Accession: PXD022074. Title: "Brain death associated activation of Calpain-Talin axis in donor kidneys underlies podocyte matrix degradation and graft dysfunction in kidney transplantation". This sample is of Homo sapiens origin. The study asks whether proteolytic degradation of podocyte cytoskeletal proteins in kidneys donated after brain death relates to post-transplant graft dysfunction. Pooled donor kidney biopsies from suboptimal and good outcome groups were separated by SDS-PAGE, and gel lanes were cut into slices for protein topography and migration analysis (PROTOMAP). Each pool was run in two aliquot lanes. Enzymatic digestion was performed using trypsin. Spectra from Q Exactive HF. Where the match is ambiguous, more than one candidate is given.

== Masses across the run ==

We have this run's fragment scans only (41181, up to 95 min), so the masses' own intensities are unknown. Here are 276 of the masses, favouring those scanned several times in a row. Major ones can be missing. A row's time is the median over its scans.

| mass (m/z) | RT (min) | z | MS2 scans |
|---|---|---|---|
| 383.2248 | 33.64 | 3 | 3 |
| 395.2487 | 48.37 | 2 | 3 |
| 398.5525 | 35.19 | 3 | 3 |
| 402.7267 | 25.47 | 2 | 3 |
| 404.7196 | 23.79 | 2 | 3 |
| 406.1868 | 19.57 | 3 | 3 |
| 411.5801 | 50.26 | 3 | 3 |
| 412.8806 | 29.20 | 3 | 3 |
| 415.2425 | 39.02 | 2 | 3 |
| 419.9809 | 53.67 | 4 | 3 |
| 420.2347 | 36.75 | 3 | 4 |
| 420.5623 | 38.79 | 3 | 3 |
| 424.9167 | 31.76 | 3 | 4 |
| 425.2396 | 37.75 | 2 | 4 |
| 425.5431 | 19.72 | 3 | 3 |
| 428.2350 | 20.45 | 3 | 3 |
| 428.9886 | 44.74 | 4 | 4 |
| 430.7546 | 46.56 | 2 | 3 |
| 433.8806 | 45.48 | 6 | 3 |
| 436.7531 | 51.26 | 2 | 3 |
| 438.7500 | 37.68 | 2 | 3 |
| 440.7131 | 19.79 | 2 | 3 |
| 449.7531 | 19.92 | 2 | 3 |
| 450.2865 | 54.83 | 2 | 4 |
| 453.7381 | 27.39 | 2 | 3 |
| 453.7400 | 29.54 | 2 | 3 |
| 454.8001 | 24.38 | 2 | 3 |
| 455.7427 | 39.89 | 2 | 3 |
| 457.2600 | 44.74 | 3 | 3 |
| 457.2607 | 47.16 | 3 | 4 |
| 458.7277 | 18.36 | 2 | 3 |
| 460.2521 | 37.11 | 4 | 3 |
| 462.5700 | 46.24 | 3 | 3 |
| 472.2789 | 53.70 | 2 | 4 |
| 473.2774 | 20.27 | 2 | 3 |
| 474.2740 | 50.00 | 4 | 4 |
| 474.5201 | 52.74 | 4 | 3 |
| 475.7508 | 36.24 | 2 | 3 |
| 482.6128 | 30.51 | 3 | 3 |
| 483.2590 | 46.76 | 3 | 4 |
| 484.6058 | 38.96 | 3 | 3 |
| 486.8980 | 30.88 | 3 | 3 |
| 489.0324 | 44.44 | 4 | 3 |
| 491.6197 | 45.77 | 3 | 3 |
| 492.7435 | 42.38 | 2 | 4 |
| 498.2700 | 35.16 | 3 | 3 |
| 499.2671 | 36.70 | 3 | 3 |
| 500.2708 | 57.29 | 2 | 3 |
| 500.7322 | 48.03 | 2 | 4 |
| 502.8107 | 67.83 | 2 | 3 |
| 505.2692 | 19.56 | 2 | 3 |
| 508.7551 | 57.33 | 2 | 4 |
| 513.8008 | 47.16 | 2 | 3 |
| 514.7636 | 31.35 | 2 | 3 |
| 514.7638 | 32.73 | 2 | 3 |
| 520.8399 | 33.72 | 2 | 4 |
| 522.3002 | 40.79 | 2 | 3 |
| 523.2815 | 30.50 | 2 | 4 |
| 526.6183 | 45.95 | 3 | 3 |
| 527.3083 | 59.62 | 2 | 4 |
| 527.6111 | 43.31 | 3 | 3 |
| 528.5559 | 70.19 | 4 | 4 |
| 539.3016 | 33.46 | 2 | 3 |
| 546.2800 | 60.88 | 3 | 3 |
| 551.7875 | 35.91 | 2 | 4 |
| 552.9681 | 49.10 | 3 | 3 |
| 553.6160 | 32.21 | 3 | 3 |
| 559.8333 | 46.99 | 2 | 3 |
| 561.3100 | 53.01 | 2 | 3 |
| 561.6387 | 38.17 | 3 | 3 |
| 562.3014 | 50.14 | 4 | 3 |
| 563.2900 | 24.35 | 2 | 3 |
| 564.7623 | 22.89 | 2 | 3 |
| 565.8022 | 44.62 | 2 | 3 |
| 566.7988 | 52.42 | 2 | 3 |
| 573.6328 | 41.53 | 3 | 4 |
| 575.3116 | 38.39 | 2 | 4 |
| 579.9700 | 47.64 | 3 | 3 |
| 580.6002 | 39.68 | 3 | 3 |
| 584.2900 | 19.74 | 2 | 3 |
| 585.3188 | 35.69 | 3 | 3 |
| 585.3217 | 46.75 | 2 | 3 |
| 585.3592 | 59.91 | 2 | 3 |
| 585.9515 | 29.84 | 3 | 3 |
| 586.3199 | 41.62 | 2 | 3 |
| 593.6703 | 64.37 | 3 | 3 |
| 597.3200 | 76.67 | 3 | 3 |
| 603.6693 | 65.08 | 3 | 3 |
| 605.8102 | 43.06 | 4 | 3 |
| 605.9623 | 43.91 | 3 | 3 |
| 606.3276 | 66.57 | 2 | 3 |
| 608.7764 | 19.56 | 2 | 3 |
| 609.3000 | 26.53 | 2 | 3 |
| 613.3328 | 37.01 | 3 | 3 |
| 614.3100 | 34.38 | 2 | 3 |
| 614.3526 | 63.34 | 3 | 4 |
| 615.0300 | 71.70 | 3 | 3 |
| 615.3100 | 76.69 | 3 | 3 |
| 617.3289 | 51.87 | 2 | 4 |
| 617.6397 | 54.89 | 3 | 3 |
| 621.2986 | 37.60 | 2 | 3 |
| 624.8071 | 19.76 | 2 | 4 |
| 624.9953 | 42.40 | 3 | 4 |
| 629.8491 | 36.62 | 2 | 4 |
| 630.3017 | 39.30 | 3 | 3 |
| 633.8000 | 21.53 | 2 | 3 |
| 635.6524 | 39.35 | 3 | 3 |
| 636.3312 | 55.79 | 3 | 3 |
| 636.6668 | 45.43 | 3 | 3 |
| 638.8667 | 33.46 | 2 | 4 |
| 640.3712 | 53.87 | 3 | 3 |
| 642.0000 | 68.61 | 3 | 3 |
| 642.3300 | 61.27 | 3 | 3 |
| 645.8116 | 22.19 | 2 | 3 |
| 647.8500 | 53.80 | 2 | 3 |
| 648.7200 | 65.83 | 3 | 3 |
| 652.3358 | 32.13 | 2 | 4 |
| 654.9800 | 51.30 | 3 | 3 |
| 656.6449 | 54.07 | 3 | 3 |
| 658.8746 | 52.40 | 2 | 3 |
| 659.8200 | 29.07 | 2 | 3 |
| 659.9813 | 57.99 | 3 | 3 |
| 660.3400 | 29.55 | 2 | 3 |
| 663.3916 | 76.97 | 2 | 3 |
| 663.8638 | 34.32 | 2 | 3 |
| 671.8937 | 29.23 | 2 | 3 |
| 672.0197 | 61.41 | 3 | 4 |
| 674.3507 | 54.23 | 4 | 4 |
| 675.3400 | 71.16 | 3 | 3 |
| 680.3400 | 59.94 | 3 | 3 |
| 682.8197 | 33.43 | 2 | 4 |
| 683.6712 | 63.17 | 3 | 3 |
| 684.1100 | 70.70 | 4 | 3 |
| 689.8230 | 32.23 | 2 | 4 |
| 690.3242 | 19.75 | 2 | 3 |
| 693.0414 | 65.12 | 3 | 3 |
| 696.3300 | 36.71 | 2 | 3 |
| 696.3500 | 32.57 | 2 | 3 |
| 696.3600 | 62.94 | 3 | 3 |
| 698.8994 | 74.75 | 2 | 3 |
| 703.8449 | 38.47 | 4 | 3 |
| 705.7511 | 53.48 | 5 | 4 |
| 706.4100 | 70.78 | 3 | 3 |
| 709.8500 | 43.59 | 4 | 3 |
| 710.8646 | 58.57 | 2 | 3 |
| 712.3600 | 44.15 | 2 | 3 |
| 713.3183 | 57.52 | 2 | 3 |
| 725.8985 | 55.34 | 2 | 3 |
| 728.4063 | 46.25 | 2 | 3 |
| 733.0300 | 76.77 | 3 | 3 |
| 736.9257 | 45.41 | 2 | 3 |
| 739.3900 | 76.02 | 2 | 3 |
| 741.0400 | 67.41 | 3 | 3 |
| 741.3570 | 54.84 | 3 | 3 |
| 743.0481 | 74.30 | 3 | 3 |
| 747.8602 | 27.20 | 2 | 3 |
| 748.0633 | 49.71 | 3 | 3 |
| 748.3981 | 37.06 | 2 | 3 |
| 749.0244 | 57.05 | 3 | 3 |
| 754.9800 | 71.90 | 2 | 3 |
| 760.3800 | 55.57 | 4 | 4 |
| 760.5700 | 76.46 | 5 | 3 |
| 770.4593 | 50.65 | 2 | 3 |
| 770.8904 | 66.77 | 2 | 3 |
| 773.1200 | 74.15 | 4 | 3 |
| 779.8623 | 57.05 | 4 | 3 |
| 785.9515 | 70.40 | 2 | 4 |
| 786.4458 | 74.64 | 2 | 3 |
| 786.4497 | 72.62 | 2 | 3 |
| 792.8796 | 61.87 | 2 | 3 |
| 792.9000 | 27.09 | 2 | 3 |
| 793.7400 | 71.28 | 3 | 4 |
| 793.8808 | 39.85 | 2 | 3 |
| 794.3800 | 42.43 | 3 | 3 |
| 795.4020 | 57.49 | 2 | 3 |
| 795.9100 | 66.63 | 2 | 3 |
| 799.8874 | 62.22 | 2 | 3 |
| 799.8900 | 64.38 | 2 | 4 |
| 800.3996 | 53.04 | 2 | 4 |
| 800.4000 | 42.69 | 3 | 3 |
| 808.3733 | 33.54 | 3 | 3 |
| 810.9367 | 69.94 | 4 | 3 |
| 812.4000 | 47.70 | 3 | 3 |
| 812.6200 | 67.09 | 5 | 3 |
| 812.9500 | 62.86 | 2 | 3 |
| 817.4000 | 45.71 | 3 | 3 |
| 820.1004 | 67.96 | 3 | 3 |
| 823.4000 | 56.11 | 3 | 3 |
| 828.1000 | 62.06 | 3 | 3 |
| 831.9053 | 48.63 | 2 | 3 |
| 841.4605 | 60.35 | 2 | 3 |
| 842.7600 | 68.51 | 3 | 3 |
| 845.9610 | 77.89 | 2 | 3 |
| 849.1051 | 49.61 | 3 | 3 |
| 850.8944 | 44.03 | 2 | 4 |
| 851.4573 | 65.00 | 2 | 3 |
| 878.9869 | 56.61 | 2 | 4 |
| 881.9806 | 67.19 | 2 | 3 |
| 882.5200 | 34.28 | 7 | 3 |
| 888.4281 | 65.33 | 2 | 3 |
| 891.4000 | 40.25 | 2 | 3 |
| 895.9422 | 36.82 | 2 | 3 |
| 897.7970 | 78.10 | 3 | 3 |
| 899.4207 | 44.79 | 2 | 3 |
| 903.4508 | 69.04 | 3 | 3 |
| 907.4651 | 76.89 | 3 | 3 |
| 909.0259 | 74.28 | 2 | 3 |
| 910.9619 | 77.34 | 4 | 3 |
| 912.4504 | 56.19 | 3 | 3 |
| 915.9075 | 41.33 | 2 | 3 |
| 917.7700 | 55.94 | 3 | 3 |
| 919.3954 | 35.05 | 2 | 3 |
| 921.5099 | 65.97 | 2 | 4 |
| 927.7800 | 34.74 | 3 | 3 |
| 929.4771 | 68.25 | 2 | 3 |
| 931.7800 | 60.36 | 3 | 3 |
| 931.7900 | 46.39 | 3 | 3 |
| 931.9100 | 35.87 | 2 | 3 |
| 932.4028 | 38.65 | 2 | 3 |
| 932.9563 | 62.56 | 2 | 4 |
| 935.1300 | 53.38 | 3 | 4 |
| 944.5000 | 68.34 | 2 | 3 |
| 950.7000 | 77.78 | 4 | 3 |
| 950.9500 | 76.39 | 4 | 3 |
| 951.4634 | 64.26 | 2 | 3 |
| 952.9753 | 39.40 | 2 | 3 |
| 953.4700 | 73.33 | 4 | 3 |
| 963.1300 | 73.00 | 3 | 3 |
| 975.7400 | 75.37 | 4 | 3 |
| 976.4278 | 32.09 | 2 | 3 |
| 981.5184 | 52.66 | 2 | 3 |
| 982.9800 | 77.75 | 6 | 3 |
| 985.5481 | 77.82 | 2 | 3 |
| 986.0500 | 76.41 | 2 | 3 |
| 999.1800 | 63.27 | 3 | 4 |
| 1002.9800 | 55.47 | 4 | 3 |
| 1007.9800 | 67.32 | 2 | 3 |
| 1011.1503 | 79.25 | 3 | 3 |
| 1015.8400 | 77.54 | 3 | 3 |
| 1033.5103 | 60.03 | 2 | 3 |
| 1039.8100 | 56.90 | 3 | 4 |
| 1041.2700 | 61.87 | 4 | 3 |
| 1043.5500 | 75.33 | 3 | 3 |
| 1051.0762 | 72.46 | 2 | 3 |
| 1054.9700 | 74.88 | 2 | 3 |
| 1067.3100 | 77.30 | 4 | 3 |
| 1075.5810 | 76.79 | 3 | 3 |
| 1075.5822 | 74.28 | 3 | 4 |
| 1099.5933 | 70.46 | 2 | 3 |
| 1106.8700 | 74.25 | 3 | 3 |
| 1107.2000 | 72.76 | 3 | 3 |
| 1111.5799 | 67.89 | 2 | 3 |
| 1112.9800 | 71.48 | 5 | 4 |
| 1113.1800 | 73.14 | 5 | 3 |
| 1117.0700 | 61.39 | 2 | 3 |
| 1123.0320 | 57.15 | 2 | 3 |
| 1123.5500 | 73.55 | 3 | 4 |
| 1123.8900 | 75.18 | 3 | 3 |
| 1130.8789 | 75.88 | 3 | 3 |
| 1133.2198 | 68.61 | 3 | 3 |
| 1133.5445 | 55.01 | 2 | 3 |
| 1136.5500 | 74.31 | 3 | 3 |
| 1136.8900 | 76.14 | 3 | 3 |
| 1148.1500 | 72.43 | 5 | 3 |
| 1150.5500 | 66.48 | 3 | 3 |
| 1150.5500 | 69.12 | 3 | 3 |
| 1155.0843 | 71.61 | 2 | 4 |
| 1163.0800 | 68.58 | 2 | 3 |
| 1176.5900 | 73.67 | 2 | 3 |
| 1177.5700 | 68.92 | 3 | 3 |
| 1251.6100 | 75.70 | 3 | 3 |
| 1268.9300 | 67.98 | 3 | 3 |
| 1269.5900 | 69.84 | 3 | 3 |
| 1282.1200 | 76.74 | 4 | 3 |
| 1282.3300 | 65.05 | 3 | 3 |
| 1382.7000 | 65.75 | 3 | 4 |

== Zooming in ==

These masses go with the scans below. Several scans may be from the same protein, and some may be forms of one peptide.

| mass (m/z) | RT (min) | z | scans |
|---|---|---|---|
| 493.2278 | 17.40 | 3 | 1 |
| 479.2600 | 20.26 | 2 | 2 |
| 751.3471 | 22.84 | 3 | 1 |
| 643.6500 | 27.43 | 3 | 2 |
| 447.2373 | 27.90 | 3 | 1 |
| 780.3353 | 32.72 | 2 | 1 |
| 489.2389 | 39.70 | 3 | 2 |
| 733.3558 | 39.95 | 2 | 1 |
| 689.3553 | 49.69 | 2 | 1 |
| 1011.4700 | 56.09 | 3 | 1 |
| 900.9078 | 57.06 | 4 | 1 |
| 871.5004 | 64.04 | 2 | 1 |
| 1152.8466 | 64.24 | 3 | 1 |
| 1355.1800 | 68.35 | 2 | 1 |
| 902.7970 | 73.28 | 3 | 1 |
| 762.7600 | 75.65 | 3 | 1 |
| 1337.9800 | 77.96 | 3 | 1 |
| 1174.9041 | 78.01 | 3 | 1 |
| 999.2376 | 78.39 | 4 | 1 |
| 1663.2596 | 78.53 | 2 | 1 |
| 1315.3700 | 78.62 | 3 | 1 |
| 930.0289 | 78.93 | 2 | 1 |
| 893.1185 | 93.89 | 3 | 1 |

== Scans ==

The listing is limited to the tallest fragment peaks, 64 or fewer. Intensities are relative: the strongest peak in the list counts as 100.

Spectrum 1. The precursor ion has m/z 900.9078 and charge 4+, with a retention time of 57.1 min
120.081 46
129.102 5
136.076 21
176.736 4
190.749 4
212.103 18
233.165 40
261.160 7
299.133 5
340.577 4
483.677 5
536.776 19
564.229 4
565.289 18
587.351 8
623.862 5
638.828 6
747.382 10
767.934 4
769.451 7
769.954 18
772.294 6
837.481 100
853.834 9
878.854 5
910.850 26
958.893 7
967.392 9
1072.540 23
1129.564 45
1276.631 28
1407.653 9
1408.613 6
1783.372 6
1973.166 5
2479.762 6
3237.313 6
Sequence: LFPNSLDQTDM[Oxidation]HGDSEYNIMFGPDIC[Carbamidomethyl]GPGTKK
Conf.: low
Other contenders: LFPNSLDQTDMHGDSEYNIM[Oxidation]FGPDIC[Carbamidomethyl]GPGTKK [very low]
The fragments leave the site open.
Fragment matches (best match): [(120.081, "imm. F"), (129.102, "y1-H2O"), (136.076, "imm. Y"), (212.103, "internal PN"), (233.165, "a2"), (261.160, "b2"), (299.133, "internal PNS"), (536.776, "y10++"), (565.289, "y11++"), (587.351, "y6"), (638.828, "y12++"), (747.382, "y7"), (1072.540, "y10"), (1129.564, "y11"), (1276.631, "y12")]

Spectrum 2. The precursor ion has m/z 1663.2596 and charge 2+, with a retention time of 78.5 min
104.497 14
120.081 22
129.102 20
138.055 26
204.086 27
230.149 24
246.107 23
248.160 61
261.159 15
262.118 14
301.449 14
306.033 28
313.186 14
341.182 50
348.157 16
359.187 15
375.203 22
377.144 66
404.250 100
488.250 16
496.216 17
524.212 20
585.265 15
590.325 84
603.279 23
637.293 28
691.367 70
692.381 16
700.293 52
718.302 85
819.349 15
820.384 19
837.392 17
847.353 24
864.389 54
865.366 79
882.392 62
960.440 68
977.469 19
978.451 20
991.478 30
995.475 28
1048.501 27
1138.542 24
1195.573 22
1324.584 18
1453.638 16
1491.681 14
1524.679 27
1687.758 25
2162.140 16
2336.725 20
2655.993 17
Sequence: SGTIFDNFLITNDEAYAEEFGNE[Carbamidomethyl]TWGVTK
Conf.: low
Other contenders: SGTIFDNFLITNDEAYAE[Carbamidomethyl]EFGNETWGVTK [very low]; SGTIFDNFLITNDEAYAEE[Carbamidomethyl]FGNETWGVTK [very low]
The fragments leave the site open.
Fragment matches (best match): [(120.081, "imm. F"), (129.102, "y1-H2O"), (230.149, "y2-H2O"), (246.107, "b3"), (248.160, "y2"), (261.159, "internal IF"), (262.118, "internal NF"), (341.182, "b4-H2O"), (359.187, "b4"), (375.203, "internal NFL"), (377.144, "internal FDN"), (404.250, "y4"), (488.250, "b5-H2O"), (524.212, "internal FDNF"), (590.325, "y5"), (603.279, "b6-H2O"), (691.367, "y6"), (718.302, "b7-NH3"), (864.389, "b8-H2O"), (865.366, "b8-NH3"), (882.392, "b8"), (977.469, "b9-H2O"), (978.451, "b9-NH3"), (991.478, "y8"), (995.475, "b9"), (1048.501, "y9"), (1195.573, "y10"), (1324.584, "y11"), (1453.638, "y12"), (1524.679, "y13"), (1687.758, "y14")]

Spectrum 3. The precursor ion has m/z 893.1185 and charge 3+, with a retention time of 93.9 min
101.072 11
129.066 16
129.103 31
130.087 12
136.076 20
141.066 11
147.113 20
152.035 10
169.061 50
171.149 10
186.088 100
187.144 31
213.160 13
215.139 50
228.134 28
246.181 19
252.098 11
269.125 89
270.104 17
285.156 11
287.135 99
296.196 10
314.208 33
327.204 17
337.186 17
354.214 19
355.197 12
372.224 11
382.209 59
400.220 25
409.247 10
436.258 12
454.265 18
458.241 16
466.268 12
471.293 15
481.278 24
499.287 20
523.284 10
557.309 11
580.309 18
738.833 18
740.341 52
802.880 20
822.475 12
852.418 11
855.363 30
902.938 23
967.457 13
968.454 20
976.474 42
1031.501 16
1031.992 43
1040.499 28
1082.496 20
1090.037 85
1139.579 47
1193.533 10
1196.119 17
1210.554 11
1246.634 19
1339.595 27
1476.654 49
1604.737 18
Sequence: GQTLVVQFTVKHEQNIDC[Carbamidomethyl]GGGYVK
Conf.: very high
Fragment matches: [(101.072, "imm. Q"), (129.103, "y1-H2O"), (130.087, "y1-NH3"), (136.076, "imm. Y"), (147.113, "y1"), (169.061, "b2-NH3"), (186.088, "b2"), (187.144, "internal TL-CO"), (213.160, "internal LV"), (215.139, "internal TL"), (228.134, "internal VQ"), (246.181, "y2"), (269.125, "b3-H2O"), (287.135, "b3"), (296.196, "internal TLV-H2O"), (314.208, "internal TLV"), (327.204, "internal VVQ"), (372.224, "a4"), (382.209, "b4-H2O"), (400.220, "b4"), (409.247, "y3"), (466.268, "y4"), (471.293, "a5"), (481.278, "b5-H2O"), (499.287, "b5"), (523.284, "y5"), (580.309, "y6"), (738.833, "y13++"), (740.341, "y7"), (802.880, "y14++"), (852.418, "y15++"), (855.363, "y8"), (902.938, "y16++"), (967.457, "y17-H2O++"), (968.454, "y9"), (976.474, "y17++"), (1031.501, "y18-H2O++"), (1031.992, "y18-NH3++"), (1040.499, "y18++"), (1082.496, "y10"), (1090.037, "y19++"), (1139.579, "y20++"), (1193.533, "y11-NH3"), (1196.119, "y21++"), (1210.554, "y11"), (1246.634, "y22++"), (1339.595, "y12"), (1476.654, "y13"), (1604.737, "y14")]

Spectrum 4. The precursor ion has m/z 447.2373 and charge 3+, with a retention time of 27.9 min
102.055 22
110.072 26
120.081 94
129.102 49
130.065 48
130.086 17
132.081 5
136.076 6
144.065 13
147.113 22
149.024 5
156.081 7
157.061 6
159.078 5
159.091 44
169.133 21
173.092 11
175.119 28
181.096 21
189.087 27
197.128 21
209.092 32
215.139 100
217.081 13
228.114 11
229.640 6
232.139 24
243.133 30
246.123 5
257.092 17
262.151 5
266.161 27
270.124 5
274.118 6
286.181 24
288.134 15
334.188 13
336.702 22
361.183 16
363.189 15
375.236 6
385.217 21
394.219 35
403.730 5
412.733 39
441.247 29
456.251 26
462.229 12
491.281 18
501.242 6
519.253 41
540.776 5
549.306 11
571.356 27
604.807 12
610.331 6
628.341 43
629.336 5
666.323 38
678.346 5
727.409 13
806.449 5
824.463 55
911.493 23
Sequence: LEWSPVHKSEK
Conf.: very high
Fragment matches: [(102.055, "imm. E"), (110.072, "imm. H"), (129.102, "y1-H2O"), (130.086, "y1-NH3"), (147.113, "y1"), (159.091, "imm. W"), (173.092, "y3-H2O++"), (215.139, "a2"), (243.133, "b2"), (334.188, "internal PVH"), (363.189, "y3"), (403.730, "y7-H2O++"), (412.733, "y7++"), (456.251, "y8++"), (491.281, "y4"), (540.776, "y9-NH3++"), (604.807, "y10-H2O++"), (610.331, "y5-H2O"), (628.341, "y5"), (727.409, "y6"), (806.449, "y7-H2O"), (824.463, "y7"), (911.493, "y8")]

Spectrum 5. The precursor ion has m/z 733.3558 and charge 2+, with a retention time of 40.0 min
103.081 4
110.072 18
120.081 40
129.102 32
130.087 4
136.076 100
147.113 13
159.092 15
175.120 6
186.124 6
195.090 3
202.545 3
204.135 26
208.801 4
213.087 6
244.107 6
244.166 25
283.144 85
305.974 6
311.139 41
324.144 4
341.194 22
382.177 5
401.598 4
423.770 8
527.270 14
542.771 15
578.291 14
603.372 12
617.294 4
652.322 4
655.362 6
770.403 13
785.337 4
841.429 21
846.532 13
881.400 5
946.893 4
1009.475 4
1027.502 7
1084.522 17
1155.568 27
Sequence: YFAGWADKWHGK
Conf.: very high
Fragment matches: [(110.072, "imm. H"), (120.081, "imm. F"), (129.102, "y1-H2O"), (130.087, "y1-NH3"), (136.076, "imm. Y"), (147.113, "y1"), (159.092, "imm. W"), (186.124, "y2-H2O"), (195.090, "internal HG"), (204.135, "y2"), (244.107, "internal GW"), (283.144, "a2"), (311.139, "b2"), (324.144, "internal WH"), (341.194, "y3"), (382.177, "b3"), (527.270, "y4"), (542.771, "y9++"), (578.291, "y10++"), (655.362, "y5"), (770.403, "y6"), (841.429, "y7"), (1027.502, "y8"), (1084.522, "y9"), (1155.568, "y10")]

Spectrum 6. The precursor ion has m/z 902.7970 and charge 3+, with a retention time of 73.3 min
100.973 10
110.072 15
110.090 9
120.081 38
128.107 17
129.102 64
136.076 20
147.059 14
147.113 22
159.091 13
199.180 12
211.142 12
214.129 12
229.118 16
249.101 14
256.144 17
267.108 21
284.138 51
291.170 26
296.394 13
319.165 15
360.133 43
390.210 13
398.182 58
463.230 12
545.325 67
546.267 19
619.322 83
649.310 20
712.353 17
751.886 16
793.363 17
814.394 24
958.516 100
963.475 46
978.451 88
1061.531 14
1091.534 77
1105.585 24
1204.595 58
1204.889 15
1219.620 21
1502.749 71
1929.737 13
Sequence: HEPVGVC[Propionamide]GQIIPWNFPLVMQGWK
Conf.: high
Fragment matches: [(110.072, "imm. H"), (120.081, "imm. F"), (129.102, "y1-H2O"), (147.113, "y1"), (159.091, "imm. W"), (211.142, "internal IP"), (249.101, "b2-H2O"), (256.144, "internal PW-CO"), (267.108, "b2"), (284.138, "internal PW"), (360.133, "internal C[Propionamide]GQ"), (390.210, "y3"), (398.182, "internal PWN"), (463.230, "b4"), (546.267, "b10++"), (619.322, "b6"), (649.310, "y5"), (751.886, "y12++"), (793.363, "b7"), (958.516, "y8"), (978.451, "b9"), (1091.534, "b10"), (1105.585, "y9"), (1204.595, "b11"), (1219.620, "y10"), (1502.749, "y12")]

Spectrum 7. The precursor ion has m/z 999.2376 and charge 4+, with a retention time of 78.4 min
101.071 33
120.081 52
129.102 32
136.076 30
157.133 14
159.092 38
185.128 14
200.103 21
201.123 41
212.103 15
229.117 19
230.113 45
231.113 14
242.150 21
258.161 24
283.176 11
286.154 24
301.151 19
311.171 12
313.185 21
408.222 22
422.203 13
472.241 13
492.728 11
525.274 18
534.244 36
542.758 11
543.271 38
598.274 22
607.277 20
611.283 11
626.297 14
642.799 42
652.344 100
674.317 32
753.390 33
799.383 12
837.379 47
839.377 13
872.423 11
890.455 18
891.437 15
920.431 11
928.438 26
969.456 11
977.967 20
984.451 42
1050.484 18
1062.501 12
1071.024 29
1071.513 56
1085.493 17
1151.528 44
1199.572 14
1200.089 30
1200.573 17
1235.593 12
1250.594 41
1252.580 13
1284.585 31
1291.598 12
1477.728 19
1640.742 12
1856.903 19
Sequence: DLDKAMYFTQALQAGTVWVNTYNIVTC[Carbamidomethyl]HTPFGGFK
Conf.: very high
Fragment matches: [(101.071, "imm. Q"), (120.081, "imm. F"), (129.102, "y1-H2O"), (136.076, "imm. Y"), (157.133, "internal AL-CO"), (159.092, "imm. W"), (185.128, "internal AL"), (200.103, "internal QA"), (201.123, "a2"), (212.103, "internal TQ-H2O"), (229.117, "b2"), (230.113, "internal TQ"), (242.150, "internal LQ"), (258.161, "internal VW-CO"), (286.154, "internal VW"), (301.151, "internal TQA"), (313.185, "internal QAL"), (408.222, "y4"), (472.241, "b4"), (492.728, "b8++"), (525.274, "b5-H2O"), (534.244, "b9-H2O++"), (543.271, "b5"), (598.274, "b10-H2O++"), (607.277, "b10++"), (642.799, "b11++"), (652.344, "y6"), (674.317, "b6"), (753.390, "y7"), (837.379, "b7"), (890.455, "y8"), (928.438, "y16++"), (969.456, "y17-NH3++"), (977.967, "y17++"), (984.451, "b8"), (1050.484, "y9"), (1062.501, "y18-NH3++"), (1071.024, "y18++"), (1085.493, "b9"), (1151.528, "y10"), (1199.572, "y21++"), (1250.594, "y11"), (1284.585, "b11"), (1477.728, "y13")]

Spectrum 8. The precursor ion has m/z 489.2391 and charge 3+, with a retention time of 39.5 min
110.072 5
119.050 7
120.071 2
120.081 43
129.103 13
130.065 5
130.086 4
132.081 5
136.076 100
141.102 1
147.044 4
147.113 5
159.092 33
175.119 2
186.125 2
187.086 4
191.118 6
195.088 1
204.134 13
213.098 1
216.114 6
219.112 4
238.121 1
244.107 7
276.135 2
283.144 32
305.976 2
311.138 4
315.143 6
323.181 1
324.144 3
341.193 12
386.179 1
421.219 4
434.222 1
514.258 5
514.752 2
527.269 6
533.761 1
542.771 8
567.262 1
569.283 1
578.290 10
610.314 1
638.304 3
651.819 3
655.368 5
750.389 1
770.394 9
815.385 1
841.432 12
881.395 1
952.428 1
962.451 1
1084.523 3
Same neutral mass as scan 5, in a different charge state and at about the same time. The peaks in common include scan 5's y3, y4, y5, y6, y7, y9, y9++ and y10++.
Sequence: YFAGWADKWHGK
Conf.: very high
Fragment matches: [(110.072, "imm. H"), (120.081, "imm. F"), (129.103, "y1-H2O"), (130.086, "y1-NH3"), (136.076, "imm. Y"), (147.113, "y1"), (159.092, "imm. W"), (186.125, "y2-H2O"), (191.118, "internal FA-CO"), (195.088, "internal HG"), (204.134, "y2"), (216.114, "internal GW-CO"), (219.112, "internal FA"), (244.107, "internal GW"), (276.135, "internal FAG"), (283.144, "a2"), (311.138, "b2"), (315.143, "internal AGW"), (323.181, "y3-H2O"), (324.144, "internal WH"), (341.193, "y3"), (386.179, "internal AGWA"), (421.219, "y7++"), (514.258, "y8++"), (527.269, "y4"), (533.761, "y9-H2O++"), (542.771, "y9++"), (569.283, "y10-H2O++"), (578.290, "y10++"), (651.819, "y11++"), (655.368, "y5"), (770.394, "y6"), (841.432, "y7"), (1084.523, "y9")]

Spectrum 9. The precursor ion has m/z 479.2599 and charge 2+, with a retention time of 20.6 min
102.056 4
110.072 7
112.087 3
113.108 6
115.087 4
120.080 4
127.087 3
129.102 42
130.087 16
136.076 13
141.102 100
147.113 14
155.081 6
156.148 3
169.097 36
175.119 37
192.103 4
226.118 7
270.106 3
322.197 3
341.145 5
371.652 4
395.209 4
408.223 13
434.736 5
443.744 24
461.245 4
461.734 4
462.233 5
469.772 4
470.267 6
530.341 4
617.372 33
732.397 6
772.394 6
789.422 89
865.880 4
Sequence: [Delta:H(2)C(2)]-AAGDSNLKR
Conf.: low
Fragment matches: [(112.087, "imm. R-NH3"), (141.102, "a2"), (169.097, "b2"), (175.119, "y1"), (226.118, "b3"), (341.145, "b4"), (395.209, "y7++"), (530.341, "y4"), (617.372, "y5"), (732.397, "y6"), (772.394, "y7-NH3"), (789.422, "y7")]

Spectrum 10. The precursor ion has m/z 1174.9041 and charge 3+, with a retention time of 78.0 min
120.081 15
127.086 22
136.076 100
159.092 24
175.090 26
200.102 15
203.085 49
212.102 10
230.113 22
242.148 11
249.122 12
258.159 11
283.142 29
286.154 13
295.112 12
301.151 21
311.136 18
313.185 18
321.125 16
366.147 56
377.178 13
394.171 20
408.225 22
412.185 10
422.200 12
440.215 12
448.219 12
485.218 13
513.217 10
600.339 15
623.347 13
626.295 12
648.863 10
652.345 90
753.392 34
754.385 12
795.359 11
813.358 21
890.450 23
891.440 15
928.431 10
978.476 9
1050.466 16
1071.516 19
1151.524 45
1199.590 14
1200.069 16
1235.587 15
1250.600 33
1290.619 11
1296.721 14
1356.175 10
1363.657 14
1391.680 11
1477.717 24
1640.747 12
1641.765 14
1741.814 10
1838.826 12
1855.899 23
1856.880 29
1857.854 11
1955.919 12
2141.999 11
Compared with scan 7, this peptide measures about 471.23 Da lighter. Recurring here: scan 7's y7, y8, y9, y10, y11, y13, y16++ and y21++. Shifted by that mass: that scan's b6 to 203.085 (b2 here), b7 to 366.147 (b3 here), b8 to 513.217 (b4 here), b11 to 813.358 (b7 here).
Sequence: AMYFTQALQAGTVWVNTYNIVTC[Carbamidomethyl]HTPFGGFK
Conf.: very high
Fragment matches: [(120.081, "imm. F"), (136.076, "imm. Y"), (159.092, "imm. W"), (175.090, "a2"), (200.102, "internal QA"), (203.085, "b2"), (212.102, "internal TQ-H2O"), (230.113, "internal TQ"), (242.148, "internal LQ"), (249.122, "internal FT"), (258.159, "internal VW-CO"), (283.142, "internal YF-CO"), (286.154, "internal VW"), (295.112, "internal MY"), (301.151, "internal TQA"), (311.136, "internal YF"), (313.185, "internal QAL"), (366.147, "b3"), (377.178, "internal FTQ"), (408.225, "y4"), (412.185, "internal YFT"), (448.219, "internal FTQA"), (485.218, "a4"), (513.217, "b4"), (652.345, "y6"), (753.392, "y7"), (795.359, "b7-H2O"), (813.358, "b7"), (890.450, "y8"), (928.431, "y16++"), (1050.466, "y9"), (1151.524, "y10"), (1199.590, "y21++"), (1250.600, "y11"), (1290.619, "y23-NH3++"), (1363.657, "y12"), (1477.717, "y13"), (1741.814, "y15"), (1838.826, "y16-NH3"), (1855.899, "y16"), (2141.999, "b19-H2O")]

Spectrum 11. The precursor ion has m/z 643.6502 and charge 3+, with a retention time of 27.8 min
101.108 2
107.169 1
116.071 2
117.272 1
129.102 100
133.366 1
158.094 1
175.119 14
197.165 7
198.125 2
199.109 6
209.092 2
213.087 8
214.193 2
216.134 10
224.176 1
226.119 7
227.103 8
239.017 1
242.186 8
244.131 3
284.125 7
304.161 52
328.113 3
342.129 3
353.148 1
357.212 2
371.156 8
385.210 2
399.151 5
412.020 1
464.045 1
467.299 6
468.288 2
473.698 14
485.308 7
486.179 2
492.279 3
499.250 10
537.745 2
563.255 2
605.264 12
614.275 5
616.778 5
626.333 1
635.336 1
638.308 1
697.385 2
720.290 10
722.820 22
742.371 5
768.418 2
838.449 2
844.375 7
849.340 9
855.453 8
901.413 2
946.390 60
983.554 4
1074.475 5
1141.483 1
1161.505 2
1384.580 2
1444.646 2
Sequence: KIKDPDASKPEDWDER
Conf.: very high
Fragment matches: [(101.108, "a1"), (158.094, "y1-NH3"), (175.119, "y1"), (198.125, "internal SK-H2O"), (199.109, "internal PE-CO"), (209.092, "internal PE-H2O"), (213.087, "internal DP"), (214.193, "a2"), (216.134, "internal SK"), (224.176, "b2-H2O"), (227.103, "internal PE"), (242.186, "b2"), (244.131, "internal KD"), (284.125, "internal PDA"), (304.161, "y2"), (328.113, "internal DPD"), (342.129, "internal PED"), (357.212, "internal IKD"), (371.156, "internal PDAS"), (399.151, "internal DPDA"), (467.299, "b4-H2O"), (468.288, "b4-NH3"), (473.698, "y7++"), (485.308, "b4"), (492.279, "b9++"), (499.250, "internal PDASK"), (537.745, "y8++"), (563.255, "y14+++"), (605.264, "y4"), (616.778, "y10++"), (697.385, "b6"), (720.290, "y5"), (722.820, "y12++"), (768.418, "b7"), (844.375, "y14++"), (849.340, "y6"), (855.453, "b8"), (946.390, "y7"), (983.554, "b9"), (1074.475, "y8"), (1161.505, "y9"), (1444.646, "y12")]

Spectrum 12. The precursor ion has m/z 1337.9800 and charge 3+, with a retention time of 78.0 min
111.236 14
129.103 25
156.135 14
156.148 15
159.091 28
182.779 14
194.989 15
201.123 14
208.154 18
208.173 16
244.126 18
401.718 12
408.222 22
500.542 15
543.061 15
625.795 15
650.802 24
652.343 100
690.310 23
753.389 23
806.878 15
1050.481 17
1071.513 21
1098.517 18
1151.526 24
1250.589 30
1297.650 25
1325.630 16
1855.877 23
Sequence: DLDKAM[Oxidation]YFTQALQAGTVWVNTYNIVTC[Carbamidomethyl]HTPFGGFK with an M+2 precursor
Conf.: low
Other contenders: DLDKAM[Oxidation]YFTQALQAGTVWVN[Deamidated]TYNIVTC[Carbamidomethyl]HTPFGGFK with an M+1 precursor [very low]; DLDKAM[Oxidation]YFTQALQAGTVWVNTYN[Deamidated]IVTC[Carbamidomethyl]HTPFGGFK with an M+1 precursor [very low]
A deamidated peptide is hard to tell from a heavier isotope of the unmodified one.
Fragment matches (best match): [(129.103, "y1-H2O"), (159.091, "imm. W"), (201.123, "a2"), (408.222, "y4"), (625.795, "y11++"), (650.802, "b11++"), (652.343, "y6"), (690.310, "b6"), (753.389, "y7"), (806.878, "b14++"), (1050.481, "y9"), (1151.526, "y10"), (1250.589, "y11"), (1855.877, "y16")]

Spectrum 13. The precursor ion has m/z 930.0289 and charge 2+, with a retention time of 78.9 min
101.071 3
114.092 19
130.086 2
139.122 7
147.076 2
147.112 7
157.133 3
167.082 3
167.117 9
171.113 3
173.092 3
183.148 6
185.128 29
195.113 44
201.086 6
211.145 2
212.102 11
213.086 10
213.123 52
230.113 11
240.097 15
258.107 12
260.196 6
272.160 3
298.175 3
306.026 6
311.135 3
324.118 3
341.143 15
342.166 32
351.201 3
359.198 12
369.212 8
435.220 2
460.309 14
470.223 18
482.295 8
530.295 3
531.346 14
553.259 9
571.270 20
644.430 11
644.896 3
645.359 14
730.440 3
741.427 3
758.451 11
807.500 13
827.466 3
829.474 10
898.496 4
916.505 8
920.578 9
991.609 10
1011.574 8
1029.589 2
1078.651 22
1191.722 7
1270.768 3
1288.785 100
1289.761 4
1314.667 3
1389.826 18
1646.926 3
Sequence: [Acetyl]-VAEQTPLSALYLASLIK
Conf.: high
Fragment matches: [(101.071, "imm. Q"), (114.092, "a1"), (130.086, "y1-NH3"), (147.112, "y1"), (173.092, "internal AE-CO"), (183.148, "internal PL-CO"), (185.128, "a2"), (195.113, "b2-H2O"), (201.086, "internal AE"), (211.145, "internal PL"), (212.102, "internal QT-H2O"), (213.123, "b2"), (230.113, "internal QT"), (240.097, "internal EQ-H2O"), (258.107, "internal EQ"), (260.196, "y2"), (272.160, "internal LSA"), (298.175, "internal PLS"), (342.166, "b3"), (369.212, "internal PLSA"), (435.220, "internal SALY"), (460.309, "y4"), (470.223, "b4"), (482.295, "internal PLSAL"), (531.346, "y5"), (553.259, "b5-H2O"), (571.270, "b5"), (644.430, "y6"), (644.896, "y12++"), (645.359, "internal PLSALY"), (807.500, "y7"), (920.578, "y8"), (991.609, "y9"), (1078.651, "y10"), (1191.722, "y11"), (1270.768, "y12-H2O"), (1288.785, "y12"), (1389.826, "y13"), (1646.926, "y15")]

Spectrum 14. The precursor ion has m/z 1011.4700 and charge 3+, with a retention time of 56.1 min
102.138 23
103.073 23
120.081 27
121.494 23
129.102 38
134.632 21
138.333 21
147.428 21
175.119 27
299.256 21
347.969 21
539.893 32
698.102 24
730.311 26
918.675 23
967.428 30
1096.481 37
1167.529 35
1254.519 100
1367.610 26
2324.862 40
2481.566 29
Sequence: ANKVNWQSYLQGQM[Oxidation]ISAEDC[Carbamidomethyl]EFIQR with an M+1 precursor
Conf.: very low
Other contenders: AN[Deamidated]KVNWQSYLQGQM[Oxidation]ISAEDC[Carbamidomethyl]EFIQR [very low]; ANKVN[Deamidated]WQSYLQGQM[Oxidation]ISAEDC[Carbamidomethyl]EFIQR [very low]; ANKVNW[Oxidation]QSYLQGQMISAEDC[Carbamidomethyl]EFIQR with an M+1 precursor [very low]
Fragment matches (best match): [(120.081, "imm. F"), (175.119, "y1"), (967.428, "y7"), (1096.481, "y8"), (1167.529, "y9"), (1254.519, "y10"), (1367.610, "y11")]

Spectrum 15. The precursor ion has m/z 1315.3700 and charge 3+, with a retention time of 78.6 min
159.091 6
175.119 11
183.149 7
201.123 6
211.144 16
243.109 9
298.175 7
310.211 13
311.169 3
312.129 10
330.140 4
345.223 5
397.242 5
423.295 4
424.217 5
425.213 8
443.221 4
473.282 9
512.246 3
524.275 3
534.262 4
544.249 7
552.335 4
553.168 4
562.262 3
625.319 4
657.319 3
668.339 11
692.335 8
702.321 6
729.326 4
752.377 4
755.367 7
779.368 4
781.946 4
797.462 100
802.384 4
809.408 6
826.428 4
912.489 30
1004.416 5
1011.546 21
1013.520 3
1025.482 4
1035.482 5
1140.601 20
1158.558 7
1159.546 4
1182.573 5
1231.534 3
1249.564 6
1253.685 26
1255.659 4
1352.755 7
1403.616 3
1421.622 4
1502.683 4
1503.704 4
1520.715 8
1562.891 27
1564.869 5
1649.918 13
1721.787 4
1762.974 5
Sequence: INNTLTEC[Carbamidomethyl]LNLIEGGVPSNEILNILSSIPEAEKFAK with an M+3 precursor
Conf.: very low
Fragment matches: [(201.123, "y2-NH3"), (425.213, "b4-H2O"), (443.221, "b4")]

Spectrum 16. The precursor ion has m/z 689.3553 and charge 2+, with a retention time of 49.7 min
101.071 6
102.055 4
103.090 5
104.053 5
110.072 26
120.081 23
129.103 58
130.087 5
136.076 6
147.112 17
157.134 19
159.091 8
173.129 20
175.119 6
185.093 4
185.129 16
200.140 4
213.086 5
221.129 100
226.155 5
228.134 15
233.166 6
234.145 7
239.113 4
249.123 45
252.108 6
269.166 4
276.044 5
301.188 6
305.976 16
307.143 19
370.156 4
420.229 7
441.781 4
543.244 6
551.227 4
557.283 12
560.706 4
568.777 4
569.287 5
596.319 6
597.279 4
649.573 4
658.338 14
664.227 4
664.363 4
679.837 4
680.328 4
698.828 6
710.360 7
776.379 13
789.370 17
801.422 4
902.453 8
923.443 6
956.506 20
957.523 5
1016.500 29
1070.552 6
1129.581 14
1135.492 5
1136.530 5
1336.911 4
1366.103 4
Sequence: TFINLMTHIC[Carbamidomethyl]K
Conf.: very high
Fragment matches: [(104.053, "imm. M"), (110.072, "imm. H"), (120.081, "imm. F"), (129.103, "y1-H2O"), (130.087, "y1-NH3"), (147.112, "y1"), (200.140, "internal IN-CO"), (221.129, "a2"), (228.134, "internal IN"), (239.113, "internal TH"), (249.123, "b2"), (307.143, "y2"), (370.156, "internal MTH"), (420.229, "y3"), (557.283, "y4"), (658.338, "y5"), (789.370, "y6"), (902.453, "y7"), (1016.500, "y8"), (1129.581, "y9")]

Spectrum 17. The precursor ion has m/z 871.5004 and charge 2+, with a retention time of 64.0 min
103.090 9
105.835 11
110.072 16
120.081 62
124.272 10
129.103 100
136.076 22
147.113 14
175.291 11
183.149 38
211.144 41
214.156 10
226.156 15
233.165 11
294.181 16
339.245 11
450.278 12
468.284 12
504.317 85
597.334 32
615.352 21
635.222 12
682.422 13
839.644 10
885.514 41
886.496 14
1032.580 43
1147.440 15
Sequence: [Delta:H(2)C(2)]-IAKEEIFGPVQPLFK
Conf.: moderate
Fragment matches: [(120.081, "imm. F"), (129.103, "y1-H2O"), (147.113, "y1"), (183.149, "a2"), (211.144, "b2"), (294.181, "y2"), (339.245, "b3"), (450.278, "b4-H2O"), (468.284, "b4"), (504.317, "y4"), (597.334, "b5"), (615.352, "y5-NH3"), (885.514, "y8"), (1032.580, "y9")]

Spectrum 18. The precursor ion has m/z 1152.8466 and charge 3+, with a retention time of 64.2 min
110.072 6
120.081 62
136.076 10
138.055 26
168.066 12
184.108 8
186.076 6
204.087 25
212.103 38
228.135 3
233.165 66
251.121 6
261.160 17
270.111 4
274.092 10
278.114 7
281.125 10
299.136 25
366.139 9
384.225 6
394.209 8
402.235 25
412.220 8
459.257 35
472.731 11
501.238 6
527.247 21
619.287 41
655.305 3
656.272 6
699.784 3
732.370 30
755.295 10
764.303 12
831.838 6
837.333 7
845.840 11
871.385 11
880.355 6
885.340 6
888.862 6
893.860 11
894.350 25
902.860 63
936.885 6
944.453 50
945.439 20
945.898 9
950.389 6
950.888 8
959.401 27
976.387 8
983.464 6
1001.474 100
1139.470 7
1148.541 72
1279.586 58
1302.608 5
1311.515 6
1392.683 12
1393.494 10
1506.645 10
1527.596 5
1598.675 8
Sequence: LFPNSLDQTDMHGDSEYNIMFGPDIC[Carbamidomethyl]GPGTK
Conf.: high
Fragment matches: [(110.072, "imm. H"), (120.081, "imm. F"), (136.076, "imm. Y"), (184.108, "internal PN-CO"), (212.103, "internal PN"), (228.135, "internal NI"), (233.165, "a2"), (261.160, "b2"), (270.111, "internal GPD"), (278.114, "internal YN"), (281.125, "internal PNS-H2O"), (299.136, "internal PNS"), (384.225, "y4-H2O"), (402.235, "y4"), (412.220, "internal PNSL"), (459.257, "y5"), (472.731, "y9++"), (501.238, "y10++"), (527.247, "internal PNSLD"), (619.287, "y6"), (655.305, "internal PNSLDQ"), (732.370, "y7"), (944.453, "y9"), (983.464, "y10-H2O"), (1001.474, "y10"), (1148.541, "y11"), (1279.586, "y12"), (1598.675, "y29++")]

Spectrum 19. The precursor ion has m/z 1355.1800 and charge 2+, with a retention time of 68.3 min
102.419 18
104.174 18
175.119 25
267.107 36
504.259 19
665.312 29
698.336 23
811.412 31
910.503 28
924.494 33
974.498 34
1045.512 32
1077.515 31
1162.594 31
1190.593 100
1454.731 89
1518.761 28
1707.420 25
Sequence: HEPVGVC[Carbamidomethyl]GQIIPWNFPLVM[Oxidation]QGWK with an M+1 precursor
Conf.: moderate
Other contenders: HEPVGVC[Carbamidomethyl]GQIIPWNFPLVMQGW[Oxidation]K with an M+1 precursor [very low]
The fragments leave the site open.
Fragment matches (best match): [(267.107, "b2"), (665.312, "y5"), (974.498, "y8"), (1045.512, "y17++"), (1077.515, "b10"), (1162.594, "a11"), (1190.593, "b11"), (1518.761, "y12")]

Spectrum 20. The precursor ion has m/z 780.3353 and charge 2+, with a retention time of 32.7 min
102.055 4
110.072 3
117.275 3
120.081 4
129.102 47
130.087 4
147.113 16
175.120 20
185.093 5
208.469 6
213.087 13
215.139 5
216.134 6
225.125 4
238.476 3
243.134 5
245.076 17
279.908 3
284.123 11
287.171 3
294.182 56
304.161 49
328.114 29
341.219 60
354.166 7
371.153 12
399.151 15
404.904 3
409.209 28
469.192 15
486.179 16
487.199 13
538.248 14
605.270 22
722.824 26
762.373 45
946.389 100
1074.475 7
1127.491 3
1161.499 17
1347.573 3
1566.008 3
Compared with scan 11, this peptide measures about 369.27 Da lighter. Recurring here: that scan's y1, y2, y4, y7, y8, y9 and y12++. Moved by the same mass: that scan's b6 to 328.114 (b3 here), b7 to 399.151 (b4 here), b8 to 486.179 (b5 here).
Sequence: DPDASKPEDWDER
Conf.: very high
Fragment matches: [(102.055, "imm. E"), (175.120, "y1"), (185.093, "a2"), (213.087, "b2"), (216.134, "internal SK"), (245.076, "internal ED"), (284.123, "internal PDA"), (287.171, "internal ASK"), (304.161, "y2"), (328.114, "b3"), (371.153, "a4"), (399.151, "b4"), (469.192, "b9-H2O++"), (486.179, "b5"), (605.270, "y4"), (722.824, "y12++"), (946.389, "y7"), (1074.475, "y8"), (1161.499, "y9"), (1347.573, "y11")]

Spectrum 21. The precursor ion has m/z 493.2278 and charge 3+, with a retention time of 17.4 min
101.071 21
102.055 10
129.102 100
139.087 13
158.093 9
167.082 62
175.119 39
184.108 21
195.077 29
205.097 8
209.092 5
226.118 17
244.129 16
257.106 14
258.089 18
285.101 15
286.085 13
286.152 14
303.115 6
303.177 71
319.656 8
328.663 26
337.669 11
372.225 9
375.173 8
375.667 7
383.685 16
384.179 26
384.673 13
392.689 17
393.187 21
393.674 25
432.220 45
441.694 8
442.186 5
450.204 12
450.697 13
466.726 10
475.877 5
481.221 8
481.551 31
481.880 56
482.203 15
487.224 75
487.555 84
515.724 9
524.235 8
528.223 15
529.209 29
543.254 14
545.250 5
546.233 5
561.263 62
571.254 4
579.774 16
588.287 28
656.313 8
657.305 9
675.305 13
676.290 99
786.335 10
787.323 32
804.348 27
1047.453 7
Sequence: [Carbamyl]-QMKDKQDEEQR
Conf.: low
Fragment matches: [(101.071, "imm. Q"), (102.055, "imm. E"), (158.093, "y1-NH3"), (175.119, "y1"), (244.129, "internal KD"), (285.101, "b2-H2O"), (286.085, "b2-NH3"), (286.152, "y2-NH3"), (303.115, "b2"), (303.177, "y2"), (328.663, "b5-H2O++"), (337.669, "b5++"), (372.225, "internal KDK"), (392.689, "b6-H2O++"), (393.187, "b6-NH3++"), (393.674, "y6-H2O++"), (432.220, "y3"), (450.204, "b7-H2O++"), (450.697, "b7-NH3++"), (466.726, "y7++"), (487.224, "precursor-H2O+++"), (487.555, "precursor-NH3+++"), (515.724, "y8-NH3++"), (524.235, "y8++"), (528.223, "b4-H2O"), (529.209, "b4-NH3"), (543.254, "y4-H2O"), (546.233, "b4"), (561.263, "y4"), (579.774, "y9-NH3++"), (588.287, "y9++"), (656.313, "b5-H2O"), (657.305, "b5-NH3"), (676.290, "y5"), (786.335, "y6-H2O"), (787.323, "y6-NH3"), (804.348, "y6")]

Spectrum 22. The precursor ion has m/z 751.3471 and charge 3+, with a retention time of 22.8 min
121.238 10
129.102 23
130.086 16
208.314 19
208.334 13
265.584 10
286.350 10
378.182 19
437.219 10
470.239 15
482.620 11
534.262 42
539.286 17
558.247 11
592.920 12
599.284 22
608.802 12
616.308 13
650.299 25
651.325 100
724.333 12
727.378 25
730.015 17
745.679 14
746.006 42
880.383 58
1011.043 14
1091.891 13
Sequence: RSPEEKQEM[Oxidation]LQTEGSQC[Carbamidomethyl]AK
Conf.: high
Fragment matches: [(129.102, "y1-H2O"), (130.086, "y1-NH3"), (378.182, "y3"), (470.239, "b4"), (599.284, "b5"), (650.299, "y6"), (727.378, "b6"), (730.015, "precursor-CH4SO+++"), (745.679, "precursor-NH3+++"), (880.383, "y8")]

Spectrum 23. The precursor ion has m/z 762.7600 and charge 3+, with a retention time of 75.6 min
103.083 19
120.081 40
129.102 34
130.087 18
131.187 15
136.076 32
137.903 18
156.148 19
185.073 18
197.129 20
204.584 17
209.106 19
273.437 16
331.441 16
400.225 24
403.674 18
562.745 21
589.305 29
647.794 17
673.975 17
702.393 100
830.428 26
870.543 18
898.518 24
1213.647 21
Sequence: [Acetyl]-RYNIIPVLSDILQESVKEK
Conf.: very low
Fragment matches: [(129.102, "y1-H2O"), (130.087, "y1-NH3"), (136.076, "imm. Y"), (197.129, "internal PV"), (400.225, "b6++"), (589.305, "b4"), (702.393, "b5"), (830.428, "y7-NH3"), (898.518, "b7"), (1213.647, "b10")]

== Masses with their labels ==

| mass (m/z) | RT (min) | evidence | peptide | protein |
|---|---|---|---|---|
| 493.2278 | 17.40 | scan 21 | [Carbamyl]-QMKDKQDEEQR (uncertain) | CALR, if the peptide is right |
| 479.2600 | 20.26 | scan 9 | [Delta:H(2)C(2)]-AAGDSNLKR (only a guess) | ALDH1B1, if the peptide is right |
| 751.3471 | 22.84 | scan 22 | RSPEEKQEM[Oxidation]LQTEGSQC[Carbamidomethyl]AK | ATP6V1H |
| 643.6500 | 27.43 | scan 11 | KIKDPDASKPEDWDER | CALR |
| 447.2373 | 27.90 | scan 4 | LEWSPVHKSEK | ATP6V1H |
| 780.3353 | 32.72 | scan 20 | DPDASKPEDWDER | CALR |
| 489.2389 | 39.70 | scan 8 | YFAGWADKWHGK | ALDH1B1 |
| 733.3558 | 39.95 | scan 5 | YFAGWADKWHGK | ALDH1B1 |
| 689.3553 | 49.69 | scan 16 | TFINLMTHIC[Carbamidomethyl]K | ATP6V1H |
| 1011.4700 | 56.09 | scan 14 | ANKVNWQSYLQGQM[Oxidation]ISAEDC[Carbamidomethyl]EFIQR with an M+1 precursor (only a guess) | ATP6V1H, if the peptide is right |
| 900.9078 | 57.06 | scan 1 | LFPNSLDQTDM[Oxidation]HGDSEYNIMFGPDIC[Carbamidomethyl]GPGTKK (uncertain) | CALR, if the peptide is right |
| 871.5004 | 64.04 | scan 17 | [Delta:H(2)C(2)]-IAKEEIFGPVQPLFK (uncertain) | ALDH1B1, if the peptide is right |
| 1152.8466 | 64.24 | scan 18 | LFPNSLDQTDMHGDSEYNIMFGPDIC[Carbamidomethyl]GPGTK | CALR |
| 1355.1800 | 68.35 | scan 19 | HEPVGVC[Carbamidomethyl]GQIIPWNFPLVM[Oxidation]QGWK with an M+1 precursor (site uncertain) | ALDH1B1 |
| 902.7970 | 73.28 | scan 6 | HEPVGVC[Propionamide]GQIIPWNFPLVMQGWK | ALDH1B1 |
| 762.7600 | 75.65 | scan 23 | [Acetyl]-RYNIIPVLSDILQESVKEK (only a guess) | ATP6V1H, if the peptide is right |
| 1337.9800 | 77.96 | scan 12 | DLDKAM[Oxidation]YFTQALQAGTVWVNTYNIVTC[Carbamidomethyl]HTPFGGFK with an M+2 precursor (uncertain) | ALDH1B1, if the peptide is right |
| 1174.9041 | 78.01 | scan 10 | AMYFTQALQAGTVWVNTYNIVTC[Carbamidomethyl]HTPFGGFK | ALDH1B1 |
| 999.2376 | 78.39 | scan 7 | DLDKAMYFTQALQAGTVWVNTYNIVTC[Carbamidomethyl]HTPFGGFK | ALDH1B1 |
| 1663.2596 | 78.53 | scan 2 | SGTIFDNFLITNDEAYAEEFGNE[Carbamidomethyl]TWGVTK (uncertain) | CALR, if the peptide is right |
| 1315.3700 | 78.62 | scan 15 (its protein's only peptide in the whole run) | INNTLTEC[Carbamidomethyl]LNLIEGGVPSNEILNILSSIPEAEKFAK with an M+3 precursor (only a guess) | CKAP2L, if the peptide is right (rests on one peptide) |
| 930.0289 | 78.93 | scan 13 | [Acetyl]-VAEQTPLSALYLASLIK | ALDH1B1 |
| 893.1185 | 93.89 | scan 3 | GQTLVVQFTVKHEQNIDC[Carbamidomethyl]GGGYVK | CALR |

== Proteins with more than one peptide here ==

- Scans 3, 11, 18 and 20: 4 peptides of Calreticulin (CALR, P27797). These scans cover residues 88-142 and 207-222 of its 417 residues. Scans 1, 2 and 21 may belong here too.
- Scans 4, 16 and 22: 3 peptides of V-type proton ATPase subunit H (ATP6V1H, Q9UI12). These scans cover residues 57-86 and 364-374 of its 483 residues. Scans 14 and 23 may belong here too.
- Scans 5, 6, 7, 8, 10, 13 and 19: 5 peptides of Aldehyde dehydrogenase X, mitochondrial (ALDH1B1, P30837). These scans cover residues 148-159, 173-195, 210-226 and 452-486 of its 517 residues. Scans 9, 12 and 17 may belong here too.